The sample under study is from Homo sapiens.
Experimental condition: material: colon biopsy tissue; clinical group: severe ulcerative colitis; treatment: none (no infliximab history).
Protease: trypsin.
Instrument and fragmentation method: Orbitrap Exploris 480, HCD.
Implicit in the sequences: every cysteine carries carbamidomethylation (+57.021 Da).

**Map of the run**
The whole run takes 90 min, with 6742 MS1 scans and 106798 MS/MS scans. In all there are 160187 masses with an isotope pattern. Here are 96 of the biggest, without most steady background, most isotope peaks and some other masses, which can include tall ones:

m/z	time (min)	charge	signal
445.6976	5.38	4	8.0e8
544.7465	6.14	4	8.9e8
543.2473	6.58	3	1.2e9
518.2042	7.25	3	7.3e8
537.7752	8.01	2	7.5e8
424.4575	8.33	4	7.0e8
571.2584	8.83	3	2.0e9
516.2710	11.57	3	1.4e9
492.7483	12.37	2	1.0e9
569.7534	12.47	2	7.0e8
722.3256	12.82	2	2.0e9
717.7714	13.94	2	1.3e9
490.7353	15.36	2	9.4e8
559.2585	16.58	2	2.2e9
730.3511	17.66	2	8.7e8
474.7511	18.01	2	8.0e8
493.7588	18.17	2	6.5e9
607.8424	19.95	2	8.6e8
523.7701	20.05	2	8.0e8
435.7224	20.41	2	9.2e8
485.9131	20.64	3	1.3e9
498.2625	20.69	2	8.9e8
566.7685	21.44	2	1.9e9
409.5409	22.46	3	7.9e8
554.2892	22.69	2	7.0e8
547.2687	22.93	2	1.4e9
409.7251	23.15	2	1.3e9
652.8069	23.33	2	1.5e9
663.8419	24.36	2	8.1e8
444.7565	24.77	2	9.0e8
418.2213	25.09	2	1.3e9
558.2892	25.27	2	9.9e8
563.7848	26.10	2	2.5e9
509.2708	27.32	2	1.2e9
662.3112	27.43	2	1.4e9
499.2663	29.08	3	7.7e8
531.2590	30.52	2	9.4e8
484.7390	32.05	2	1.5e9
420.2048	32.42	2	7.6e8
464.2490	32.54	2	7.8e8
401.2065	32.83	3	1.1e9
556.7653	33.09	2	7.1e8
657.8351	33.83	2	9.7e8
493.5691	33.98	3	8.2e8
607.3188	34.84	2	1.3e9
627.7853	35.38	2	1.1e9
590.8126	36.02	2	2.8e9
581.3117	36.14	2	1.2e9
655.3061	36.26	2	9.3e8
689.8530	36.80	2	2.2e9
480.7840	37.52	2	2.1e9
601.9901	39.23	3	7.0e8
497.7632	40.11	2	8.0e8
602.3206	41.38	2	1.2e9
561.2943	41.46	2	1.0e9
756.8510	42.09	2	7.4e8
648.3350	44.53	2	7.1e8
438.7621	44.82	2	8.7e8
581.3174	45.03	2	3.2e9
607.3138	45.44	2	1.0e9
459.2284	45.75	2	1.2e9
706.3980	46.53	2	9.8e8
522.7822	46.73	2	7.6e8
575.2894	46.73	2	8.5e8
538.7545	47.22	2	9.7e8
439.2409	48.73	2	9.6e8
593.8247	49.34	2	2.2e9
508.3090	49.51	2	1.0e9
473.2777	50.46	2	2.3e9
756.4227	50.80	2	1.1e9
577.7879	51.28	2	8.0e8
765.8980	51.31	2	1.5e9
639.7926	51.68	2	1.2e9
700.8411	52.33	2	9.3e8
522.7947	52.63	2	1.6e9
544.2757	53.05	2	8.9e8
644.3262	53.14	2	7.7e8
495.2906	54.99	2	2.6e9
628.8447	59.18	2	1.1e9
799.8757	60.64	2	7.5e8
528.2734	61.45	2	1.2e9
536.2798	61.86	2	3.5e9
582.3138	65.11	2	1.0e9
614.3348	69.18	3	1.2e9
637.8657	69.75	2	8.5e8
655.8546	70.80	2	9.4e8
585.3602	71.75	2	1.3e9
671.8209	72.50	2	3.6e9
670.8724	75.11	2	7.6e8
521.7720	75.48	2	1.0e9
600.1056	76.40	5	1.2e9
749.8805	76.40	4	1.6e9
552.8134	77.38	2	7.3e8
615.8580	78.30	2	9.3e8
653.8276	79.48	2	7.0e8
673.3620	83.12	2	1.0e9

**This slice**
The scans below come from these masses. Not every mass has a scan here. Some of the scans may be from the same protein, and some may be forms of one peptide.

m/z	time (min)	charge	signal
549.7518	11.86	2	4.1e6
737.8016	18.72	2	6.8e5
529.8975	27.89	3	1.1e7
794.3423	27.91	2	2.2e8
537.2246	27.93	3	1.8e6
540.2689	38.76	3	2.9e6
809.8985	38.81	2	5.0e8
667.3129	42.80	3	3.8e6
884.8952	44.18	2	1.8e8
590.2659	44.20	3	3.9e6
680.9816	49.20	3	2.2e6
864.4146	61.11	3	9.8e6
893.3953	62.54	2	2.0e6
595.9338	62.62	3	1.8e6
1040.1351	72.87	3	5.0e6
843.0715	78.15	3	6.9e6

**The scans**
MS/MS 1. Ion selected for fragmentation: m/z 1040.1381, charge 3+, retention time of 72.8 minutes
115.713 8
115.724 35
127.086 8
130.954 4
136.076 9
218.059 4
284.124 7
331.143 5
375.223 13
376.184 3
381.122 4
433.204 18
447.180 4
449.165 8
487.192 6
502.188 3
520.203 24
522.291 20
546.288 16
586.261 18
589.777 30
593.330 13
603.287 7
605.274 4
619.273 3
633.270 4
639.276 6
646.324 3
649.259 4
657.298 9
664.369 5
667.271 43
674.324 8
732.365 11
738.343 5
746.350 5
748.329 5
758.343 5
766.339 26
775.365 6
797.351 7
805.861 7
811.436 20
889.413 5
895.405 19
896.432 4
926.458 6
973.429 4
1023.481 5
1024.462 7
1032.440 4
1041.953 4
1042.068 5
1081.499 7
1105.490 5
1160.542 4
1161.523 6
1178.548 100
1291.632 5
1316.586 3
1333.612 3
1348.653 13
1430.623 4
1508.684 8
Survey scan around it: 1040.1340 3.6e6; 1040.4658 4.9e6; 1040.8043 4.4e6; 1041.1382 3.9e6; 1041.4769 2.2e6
Leading candidate: not identified

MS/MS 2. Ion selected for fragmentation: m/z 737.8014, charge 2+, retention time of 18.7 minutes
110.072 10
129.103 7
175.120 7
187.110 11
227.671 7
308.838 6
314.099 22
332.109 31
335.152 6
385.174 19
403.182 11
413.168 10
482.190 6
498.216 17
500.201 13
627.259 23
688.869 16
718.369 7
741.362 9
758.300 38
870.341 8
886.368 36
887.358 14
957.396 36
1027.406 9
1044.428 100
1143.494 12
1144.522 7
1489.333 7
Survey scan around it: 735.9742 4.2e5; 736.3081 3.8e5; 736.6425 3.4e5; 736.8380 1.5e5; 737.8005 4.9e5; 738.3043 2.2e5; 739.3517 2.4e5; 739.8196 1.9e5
Leading candidate: ESDVSAQMEYCR
Probability correct: 99%
Fragment annotation: {"175.120": "y1", "187.110": "int. VS", "314.099": "b3-H2O", "332.109": "b3", "335.152": "y2", "413.168": "b4-H2O", "498.216": "y3", "500.201": "b5-H2O", "627.259": "y4", "758.300": "y5", "886.368": "y6", "957.396": "y7", "1027.406": "y8-NH3", "1044.428": "y8", "1143.494": "y9"}

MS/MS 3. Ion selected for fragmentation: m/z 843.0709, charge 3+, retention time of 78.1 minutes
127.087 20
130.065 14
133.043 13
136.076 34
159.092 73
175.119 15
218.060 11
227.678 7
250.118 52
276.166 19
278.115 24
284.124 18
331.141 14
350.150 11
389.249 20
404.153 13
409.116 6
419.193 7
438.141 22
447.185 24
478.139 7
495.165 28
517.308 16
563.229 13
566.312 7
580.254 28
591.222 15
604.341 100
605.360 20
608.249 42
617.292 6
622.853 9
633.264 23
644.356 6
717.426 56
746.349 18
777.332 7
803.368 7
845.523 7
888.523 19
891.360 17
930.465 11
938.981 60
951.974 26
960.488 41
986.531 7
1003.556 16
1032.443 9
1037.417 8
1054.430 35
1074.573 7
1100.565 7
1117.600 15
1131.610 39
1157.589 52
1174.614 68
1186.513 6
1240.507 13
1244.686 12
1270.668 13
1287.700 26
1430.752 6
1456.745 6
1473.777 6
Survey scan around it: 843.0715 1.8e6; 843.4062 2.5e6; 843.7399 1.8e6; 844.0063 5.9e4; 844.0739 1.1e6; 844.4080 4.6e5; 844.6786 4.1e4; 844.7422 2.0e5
Leading candidate: NYCGLPGEYWLGNDK[Carbamyl]ISQLTR
Probability correct: 90%
Fragment annotation: {"133.043": "immonium C(cam)", "136.076": "immonium Y", "159.092": "immonium W", "175.119": "y1", "218.060": "int. CG", "250.118": "a2", "276.166": "y2", "278.115": "b2", "284.124": "int. PGE", "331.141": "int. CGL", "350.150": "int. YW", "389.249": "y3", "438.141": "b3", "447.185": "int. PGEY", "478.139": "b4-NH3", "495.165": "b4", "517.308": "y4", "580.254": "a5", "591.222": "b5-NH3", "604.341": "y5", "608.249": "b5", "633.264": "int. PGEYW", "644.356": "y11^2", "717.426": "y6", "746.349": "int. PGEYWL", "888.523": "y7", "891.360": "b8", "951.974": "y16-NH3^2", "960.488": "y16^2", "986.531": "y8-NH3", "1003.556": "y8", "1054.430": "b9", "1100.565": "y9-NH3", "1117.600": "y9", "1157.589": "y10-NH3", "1174.614": "y10", "1240.507": "b10", "1270.668": "y11-NH3", "1287.700": "y11", "1456.745": "y12-NH3", "1473.777": "y12"}

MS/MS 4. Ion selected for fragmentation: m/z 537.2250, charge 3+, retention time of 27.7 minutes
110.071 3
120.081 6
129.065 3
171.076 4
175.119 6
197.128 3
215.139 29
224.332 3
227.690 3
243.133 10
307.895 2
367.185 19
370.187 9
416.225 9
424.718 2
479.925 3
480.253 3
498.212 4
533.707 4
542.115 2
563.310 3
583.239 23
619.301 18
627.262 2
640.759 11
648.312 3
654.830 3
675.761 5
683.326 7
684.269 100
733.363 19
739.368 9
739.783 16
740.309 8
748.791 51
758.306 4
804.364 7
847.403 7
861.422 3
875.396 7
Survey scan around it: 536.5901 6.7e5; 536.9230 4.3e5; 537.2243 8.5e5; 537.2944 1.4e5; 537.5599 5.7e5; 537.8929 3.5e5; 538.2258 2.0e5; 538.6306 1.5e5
Leading candidate: no reliable match

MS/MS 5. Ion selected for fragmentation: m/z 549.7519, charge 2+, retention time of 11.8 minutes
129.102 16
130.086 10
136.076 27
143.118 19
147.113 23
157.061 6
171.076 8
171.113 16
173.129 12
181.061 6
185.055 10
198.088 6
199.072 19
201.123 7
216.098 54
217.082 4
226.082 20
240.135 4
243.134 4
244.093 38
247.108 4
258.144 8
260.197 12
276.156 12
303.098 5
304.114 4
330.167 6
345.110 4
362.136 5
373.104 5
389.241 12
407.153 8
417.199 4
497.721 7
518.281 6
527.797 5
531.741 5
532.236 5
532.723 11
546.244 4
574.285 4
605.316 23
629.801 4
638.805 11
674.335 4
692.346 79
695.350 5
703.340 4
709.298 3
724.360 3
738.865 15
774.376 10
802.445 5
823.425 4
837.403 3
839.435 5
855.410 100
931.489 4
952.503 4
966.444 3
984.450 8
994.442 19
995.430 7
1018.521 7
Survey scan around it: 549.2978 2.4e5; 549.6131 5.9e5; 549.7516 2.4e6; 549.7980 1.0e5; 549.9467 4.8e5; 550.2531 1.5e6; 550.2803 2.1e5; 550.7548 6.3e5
Leading candidate: NEYSSELEK
Probability correct: 99%
Fragment annotation: {"129.102": "y1-H2O", "130.086": "y1-NH3", "136.076": "immonium Y", "147.113": "y1", "199.072": "int. SE-H2O", "216.098": "a2", "217.082": "int. SE", "226.082": "b2-H2O", "243.134": "int. EL", "244.093": "b2", "258.144": "y2-H2O", "276.156": "y2", "304.114": "int. SSE", "330.167": "int. SEL", "389.241": "y3", "407.153": "b3", "417.199": "int. SSEL", "518.281": "y4", "605.316": "y5", "674.335": "y6-H2O", "692.346": "y6", "837.403": "y7-H2O", "855.410": "y7", "966.444": "y8-H2O", "984.450": "y8"}

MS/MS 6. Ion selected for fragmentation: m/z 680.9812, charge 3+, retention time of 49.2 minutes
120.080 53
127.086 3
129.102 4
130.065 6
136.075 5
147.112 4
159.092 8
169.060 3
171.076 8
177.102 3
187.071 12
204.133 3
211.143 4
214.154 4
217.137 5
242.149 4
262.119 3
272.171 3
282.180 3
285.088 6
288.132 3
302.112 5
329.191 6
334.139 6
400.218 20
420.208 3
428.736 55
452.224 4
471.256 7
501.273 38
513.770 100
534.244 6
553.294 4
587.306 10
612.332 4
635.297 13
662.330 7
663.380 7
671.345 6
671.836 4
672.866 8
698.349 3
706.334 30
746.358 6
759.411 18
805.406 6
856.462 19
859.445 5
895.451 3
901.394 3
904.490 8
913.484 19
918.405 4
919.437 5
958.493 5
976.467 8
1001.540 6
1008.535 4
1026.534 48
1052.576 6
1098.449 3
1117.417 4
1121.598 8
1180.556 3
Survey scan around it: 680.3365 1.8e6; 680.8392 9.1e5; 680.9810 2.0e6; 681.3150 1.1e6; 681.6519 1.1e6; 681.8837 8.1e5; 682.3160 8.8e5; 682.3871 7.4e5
Leading candidate: WDPYK[Carbamyl]QGFGNVATNTDGK
Probability correct: 80%
Fragment annotation: {"120.080": "immonium F", "129.102": "y1-H2O", "136.075": "immonium Y", "147.112": "y1", "159.092": "immonium W", "204.133": "y2", "262.119": "int. GFG", "302.112": "b2", "420.208": "y4", "534.244": "y5", "635.297": "y6", "706.334": "y7", "805.406": "y8", "918.405": "b7", "919.437": "y9", "976.467": "y10", "1180.556": "y12"}

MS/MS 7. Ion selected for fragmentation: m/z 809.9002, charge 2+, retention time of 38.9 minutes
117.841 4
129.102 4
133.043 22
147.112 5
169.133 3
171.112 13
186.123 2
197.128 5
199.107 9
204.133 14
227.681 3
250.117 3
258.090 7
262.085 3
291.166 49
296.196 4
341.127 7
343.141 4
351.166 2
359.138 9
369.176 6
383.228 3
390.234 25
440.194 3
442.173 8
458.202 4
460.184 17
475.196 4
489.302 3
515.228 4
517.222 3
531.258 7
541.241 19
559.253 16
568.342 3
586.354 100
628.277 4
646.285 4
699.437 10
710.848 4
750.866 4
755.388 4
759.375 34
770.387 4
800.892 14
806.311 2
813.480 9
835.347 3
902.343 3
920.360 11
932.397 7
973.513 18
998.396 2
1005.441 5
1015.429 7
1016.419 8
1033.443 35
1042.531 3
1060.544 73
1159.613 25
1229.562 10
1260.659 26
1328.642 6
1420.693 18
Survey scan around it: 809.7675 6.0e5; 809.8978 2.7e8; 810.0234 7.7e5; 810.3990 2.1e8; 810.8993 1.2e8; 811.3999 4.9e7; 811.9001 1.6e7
Leading candidate: TPCTVSCNIPVVSGK
Probability correct: 99%
Fragment annotation: {"129.102": "y1-H2O", "133.043": "immonium C(cam)", "147.112": "y1", "169.133": "int. PV-CO", "171.112": "a2", "186.123": "y2-H2O", "197.128": "int. PV", "199.107": "b2", "204.133": "y2", "258.090": "int. PC", "262.085": "int. CT", "291.166": "y3", "296.196": "int. PVV", "341.127": "b3-H2O", "359.138": "b3", "383.228": "int. PVVS", "390.234": "y4", "442.173": "b4-H2O", "458.202": "int. PCTV", "460.184": "b4", "475.196": "int. SCNI", "489.302": "y5", "531.258": "a5", "541.241": "b5-H2O", "559.253": "b5", "568.342": "y6-H2O", "586.354": "y6", "628.277": "b6-H2O", "646.285": "b6", "699.437": "y7", "710.848": "y13^2", "750.866": "y14-NH3^2", "759.375": "y14^2", "800.892": "parent-H2O^2", "806.311": "b7", "813.480": "y8", "902.343": "b8-H2O", "920.360": "b8", "973.513": "y9", "1005.441": "a9", "1015.429": "b9-H2O", "1016.419": "b9-NH3", "1033.443": "b9", "1042.531": "y10-H2O", "1060.544": "y10", "1159.613": "y11", "1229.562": "b11", "1260.659": "y12", "1328.642": "b12", "1420.693": "y13"}

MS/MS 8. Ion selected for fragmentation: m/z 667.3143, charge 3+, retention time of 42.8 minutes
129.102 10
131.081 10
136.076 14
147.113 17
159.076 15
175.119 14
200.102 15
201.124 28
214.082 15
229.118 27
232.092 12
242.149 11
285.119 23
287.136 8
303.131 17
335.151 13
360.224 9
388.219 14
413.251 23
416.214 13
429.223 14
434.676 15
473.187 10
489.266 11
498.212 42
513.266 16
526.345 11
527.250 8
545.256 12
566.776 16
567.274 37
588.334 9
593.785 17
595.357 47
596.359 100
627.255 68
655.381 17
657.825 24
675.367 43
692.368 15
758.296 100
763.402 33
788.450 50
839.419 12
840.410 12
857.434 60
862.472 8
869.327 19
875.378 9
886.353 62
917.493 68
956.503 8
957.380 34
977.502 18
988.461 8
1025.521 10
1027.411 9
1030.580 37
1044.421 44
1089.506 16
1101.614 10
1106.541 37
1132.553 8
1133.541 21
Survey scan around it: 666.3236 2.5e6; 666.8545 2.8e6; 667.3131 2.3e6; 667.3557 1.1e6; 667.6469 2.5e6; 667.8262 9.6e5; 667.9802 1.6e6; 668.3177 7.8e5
Relative to scan 2, the neutral mass is about 525.33 Da heavier. The peaks in common include scan 2's y1, y2, y3, y4, y5, y6 and y8. Moved by the same mass: scan 2's b3 to 857.434 (b7 here).
Leading candidate: IQK[Carbamyl]LESDVSAQMEYCR
Probability correct: 75%
Competing matches: [Carbamyl]-IQKLESDVSAQMEYCR (10%)
The peaks do not settle the modification site.
Fragment annotation (first sequence): {"131.081": "int. SA-CO", "136.076": "immonium Y", "159.076": "int. SA", "175.119": "y1", "200.102": "int. AQ", "242.149": "b2", "287.136": "int. SAQ", "335.151": "y2", "413.251": "b3", "429.223": "b7^2", "434.676": "y6-H2O^2", "498.212": "y3", "513.266": "b9-H2O^2", "627.255": "y4", "655.381": "b5", "758.296": "y5", "839.419": "b7-H2O", "840.410": "b7-NH3", "857.434": "b7", "869.327": "y6-NH3", "886.353": "y6", "956.503": "b8", "1025.521": "b9-H2O", "1044.421": "y8"}

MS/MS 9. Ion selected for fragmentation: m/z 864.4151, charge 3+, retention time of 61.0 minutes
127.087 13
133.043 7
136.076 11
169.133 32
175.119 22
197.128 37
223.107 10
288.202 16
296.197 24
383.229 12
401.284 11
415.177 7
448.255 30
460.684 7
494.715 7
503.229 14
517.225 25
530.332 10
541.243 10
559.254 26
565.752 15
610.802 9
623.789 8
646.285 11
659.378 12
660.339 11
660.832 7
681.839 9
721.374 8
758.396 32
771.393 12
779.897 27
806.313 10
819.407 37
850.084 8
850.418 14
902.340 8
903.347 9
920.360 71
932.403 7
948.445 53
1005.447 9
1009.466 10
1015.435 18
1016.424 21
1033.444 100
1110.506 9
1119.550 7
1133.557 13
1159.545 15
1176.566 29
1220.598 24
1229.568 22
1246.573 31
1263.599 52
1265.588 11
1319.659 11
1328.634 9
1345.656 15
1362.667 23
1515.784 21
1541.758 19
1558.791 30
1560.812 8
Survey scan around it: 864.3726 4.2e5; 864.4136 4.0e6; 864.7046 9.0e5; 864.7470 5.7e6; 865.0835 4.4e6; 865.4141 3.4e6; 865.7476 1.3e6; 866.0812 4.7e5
Compared with scan 7, the neutral mass is about 972.44 Da heavier. Shared peaks include that scan's b5, b6, b7, b8, b9, b11 and b12. Shifted by that mass: that scan's y1 to 1119.550 (y8 here), y2 to 1176.566 (y9 here), y3 to 1263.599 (y10 here), y4 to 1362.667 (y11 here), y6 to 1558.791 (y13 here).
Leading candidate: TPCTVSCNIPVVSGK[Carbamyl]ECEEIIR
Probability correct: 85%
Fragment annotation: {"133.043": "immonium C(cam)", "169.133": "int. PV-CO", "175.119": "y1", "197.128": "int. PV", "288.202": "y2", "296.197": "int. PVV", "383.229": "int. PVVS", "401.284": "y3", "530.332": "y4", "541.243": "b5-H2O", "559.254": "b5", "623.789": "y10-NH3^2", "646.285": "b6", "659.378": "y5", "681.839": "y11^2", "771.393": "y13-NH3^2", "779.897": "y13^2", "806.313": "b7", "819.407": "y6", "902.340": "b8-H2O", "903.347": "b8-H2O+i", "920.360": "b8", "948.445": "y7", "1005.447": "a9", "1015.435": "b9-H2O", "1016.424": "b9-NH3", "1033.444": "b9", "1119.550": "y8", "1159.545": "y9-NH3", "1176.566": "y9", "1229.568": "b11", "1246.573": "y10-NH3", "1263.599": "y10", "1328.634": "b12", "1345.656": "y11-NH3", "1362.667": "y11", "1541.758": "y13-NH3", "1558.791": "y13"}

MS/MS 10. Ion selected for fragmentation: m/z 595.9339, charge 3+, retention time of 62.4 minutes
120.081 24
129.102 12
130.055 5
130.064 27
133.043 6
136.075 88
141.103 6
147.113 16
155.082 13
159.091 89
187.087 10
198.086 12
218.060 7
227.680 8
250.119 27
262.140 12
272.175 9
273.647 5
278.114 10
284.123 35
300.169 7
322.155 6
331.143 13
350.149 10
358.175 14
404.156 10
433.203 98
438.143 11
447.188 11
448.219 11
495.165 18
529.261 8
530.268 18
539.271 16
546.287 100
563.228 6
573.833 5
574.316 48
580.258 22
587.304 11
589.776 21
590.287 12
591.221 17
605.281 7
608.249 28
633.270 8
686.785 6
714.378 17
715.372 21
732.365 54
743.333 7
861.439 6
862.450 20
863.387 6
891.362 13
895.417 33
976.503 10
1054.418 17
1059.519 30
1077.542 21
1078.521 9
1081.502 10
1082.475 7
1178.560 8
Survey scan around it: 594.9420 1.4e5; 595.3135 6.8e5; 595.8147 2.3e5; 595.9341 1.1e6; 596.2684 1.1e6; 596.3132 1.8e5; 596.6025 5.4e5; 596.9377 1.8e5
Against scan 3, this peptide measures about 741.41 Da lighter. The peaks in common include scan 3's b2, b3, b4, b5, b8 and b9. Shifted by that mass, divided by the ion's charge: scan 3's y7 to 147.113 (y1 here), y8 to 262.140 (y2 here), y10 to 433.203 (y4 here), y11 to 546.287 (y5 here), y11^2 to 273.647 (y5^2 here).
Leading candidate: NYCGLPGEYWLGNDK
Probability correct: 99%
Fragment annotation: {"129.102": "y1-H2O", "133.043": "immonium C(cam)", "136.075": "immonium Y", "147.113": "y1", "155.082": "int. PG", "159.091": "immonium W", "218.060": "int. CG", "250.119": "a2", "262.140": "y2", "272.175": "int. WL-CO", "273.647": "y5^2", "278.114": "b2", "284.123": "int. PGE", "300.169": "int. WL", "322.155": "int. YW-CO", "331.143": "int. CGL", "350.149": "int. YW", "358.175": "y3-H2O", "433.203": "y4", "438.143": "b3", "447.188": "int. PGEY", "448.219": "y7^2", "495.165": "b4", "529.261": "y5-NH3", "546.287": "y5", "580.258": "a5", "589.776": "y10^2", "591.221": "b5-NH3", "608.249": "b5", "633.270": "int. PGEYW", "732.365": "y6", "891.362": "b8", "895.417": "y7", "1054.418": "b9", "1081.502": "y9", "1178.560": "y10"}

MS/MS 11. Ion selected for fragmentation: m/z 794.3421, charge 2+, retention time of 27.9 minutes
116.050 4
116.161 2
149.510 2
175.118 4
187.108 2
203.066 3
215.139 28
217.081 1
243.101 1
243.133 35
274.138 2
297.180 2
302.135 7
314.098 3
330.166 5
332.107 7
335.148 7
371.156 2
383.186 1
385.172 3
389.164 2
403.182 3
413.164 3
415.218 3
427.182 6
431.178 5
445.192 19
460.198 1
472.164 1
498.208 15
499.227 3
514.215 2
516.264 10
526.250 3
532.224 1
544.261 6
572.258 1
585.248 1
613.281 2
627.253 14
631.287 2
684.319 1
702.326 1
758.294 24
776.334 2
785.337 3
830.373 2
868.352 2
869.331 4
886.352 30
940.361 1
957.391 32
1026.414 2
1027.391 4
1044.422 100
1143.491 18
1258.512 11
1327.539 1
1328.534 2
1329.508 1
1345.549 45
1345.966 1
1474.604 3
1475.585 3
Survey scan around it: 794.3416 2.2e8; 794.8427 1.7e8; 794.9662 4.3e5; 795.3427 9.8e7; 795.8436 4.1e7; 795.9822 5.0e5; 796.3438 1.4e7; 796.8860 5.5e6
Compared with scan 2, this peptide measures about 113.08 Da heavier. Shared peaks include that scan's y2, y3, y4, y5, y6, y7, y8 and y9. Shifted by that mass: that scan's b3 to 445.192 (b4 here).
Leading candidate: LESDVSAQMEYCR
Probability correct: 99%
Fragment annotation: {"175.118": "y1", "187.108": "int. VS", "203.066": "int. SD", "215.139": "a2", "217.081": "int. ES", "243.133": "b2", "302.135": "int. SDV", "314.098": "int. ESD-H2O", "330.166": "b3", "332.107": "int. ESD", "335.148": "y2", "389.164": "int. SDVS", "427.182": "b4-H2O", "431.178": "int. ESDV", "445.192": "b4", "498.208": "y3", "516.264": "a5", "526.250": "b5-H2O", "544.261": "b5", "613.281": "b6-H2O", "627.253": "y4", "631.287": "b6", "684.319": "b7-H2O", "702.326": "b7", "758.294": "y5", "785.337": "parent-H2O^2", "869.331": "y6-NH3", "886.352": "y6", "940.361": "y7-NH3", "957.391": "y7", "1026.414": "y8-H2O", "1027.391": "y8-NH3", "1044.422": "y8", "1143.491": "y9", "1258.512": "y10", "1327.539": "y11-H2O", "1328.534": "y11-NH3", "1345.549": "y11", "1474.604": "y12"}

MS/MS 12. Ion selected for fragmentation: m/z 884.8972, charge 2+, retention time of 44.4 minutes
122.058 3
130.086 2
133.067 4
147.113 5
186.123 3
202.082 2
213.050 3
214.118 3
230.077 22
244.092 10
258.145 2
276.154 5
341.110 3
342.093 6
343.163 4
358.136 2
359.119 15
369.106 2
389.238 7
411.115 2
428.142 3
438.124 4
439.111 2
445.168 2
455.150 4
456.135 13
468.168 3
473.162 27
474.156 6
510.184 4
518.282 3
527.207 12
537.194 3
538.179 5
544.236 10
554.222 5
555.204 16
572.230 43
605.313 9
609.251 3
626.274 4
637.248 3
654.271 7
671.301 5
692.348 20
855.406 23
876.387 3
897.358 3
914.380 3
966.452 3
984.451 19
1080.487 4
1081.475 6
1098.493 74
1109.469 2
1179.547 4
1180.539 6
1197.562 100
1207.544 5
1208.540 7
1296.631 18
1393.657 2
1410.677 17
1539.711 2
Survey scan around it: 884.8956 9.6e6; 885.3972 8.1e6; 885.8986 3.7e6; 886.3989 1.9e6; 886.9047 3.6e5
Against scan 5, this peptide measures about 670.29 Da heavier. Shared peaks include that scan's y1, y2, y3, y4, y5, y6, y7 and y8. Moved by the same mass: that scan's b2 to 914.380 (b8 here).
Leading candidate: DNENVVNEYSSELEK
Probability correct: 99%
Fragment annotation: {"130.086": "y1-NH3", "147.113": "y1", "186.123": "int. NV-CO", "202.082": "a2", "213.050": "b2-NH3", "214.118": "int. NV", "230.077": "b2", "244.092": "int. NE", "258.145": "y2-H2O", "276.154": "y2", "341.110": "b3-H2O", "342.093": "b3-NH3", "343.163": "int. ENV", "358.136": "int. NEN", "359.119": "b3", "389.238": "y3", "445.168": "a4", "455.150": "b4-H2O", "456.135": "b4-NH3", "473.162": "b4", "518.282": "y4", "544.236": "a5", "554.222": "b5-H2O", "555.204": "b5-NH3", "572.230": "b5", "605.313": "y5", "654.271": "b6-NH3", "671.301": "b6", "692.348": "y6", "855.406": "y7", "876.387": "parent-NH3^2", "897.358": "b8-NH3", "914.380": "b8", "984.451": "y8", "1080.487": "y9-H2O", "1081.475": "y9-NH3", "1098.493": "y9", "1179.547": "y10-H2O", "1180.539": "y10-NH3", "1197.562": "y10", "1296.631": "y11", "1393.657": "y12-NH3", "1410.677": "y12", "1539.711": "y13"}

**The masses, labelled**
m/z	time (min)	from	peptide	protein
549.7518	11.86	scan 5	NEYSSELEK	FGB
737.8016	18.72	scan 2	ESDVSAQMEYCR	FGB
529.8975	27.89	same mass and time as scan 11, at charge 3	LESDVSAQMEYCR	FGB
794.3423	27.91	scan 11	LESDVSAQMEYCR	FGB
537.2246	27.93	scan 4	unknown	-
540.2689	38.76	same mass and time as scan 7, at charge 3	TPCTVSCNIPVVSGK	FGB
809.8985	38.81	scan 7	TPCTVSCNIPVVSGK	FGB
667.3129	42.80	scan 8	IQK[Carbamyl]LESDVSAQMEYCR (site uncertain)	FGB
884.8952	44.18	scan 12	DNENVVNEYSSELEK	FGB
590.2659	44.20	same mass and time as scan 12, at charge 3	DNENVVNEYSSELEK	FGB
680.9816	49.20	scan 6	WDPYK[Carbamyl]QGFGNVATNTDGK (uncertain)	FGB, if the peptide is right
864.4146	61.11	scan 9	TPCTVSCNIPVVSGK[Carbamyl]ECEEIIR	FGB
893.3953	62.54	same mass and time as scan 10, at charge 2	NYCGLPGEYWLGNDK	FGB
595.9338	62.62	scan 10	NYCGLPGEYWLGNDK	FGB
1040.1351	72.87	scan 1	unknown	-
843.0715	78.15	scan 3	NYCGLPGEYWLGNDK[Carbamyl]ISQLTR	FGB

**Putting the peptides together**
- Scans 2, 3, 5, 7, 8, 9, 10, 11 and 12: 9 peptides of Fibrinogen beta chain (FGB, P02675). These scans cover residues 164-178, 209-246 and 314-334 of its 491 residues. Scan 6 may belong here too.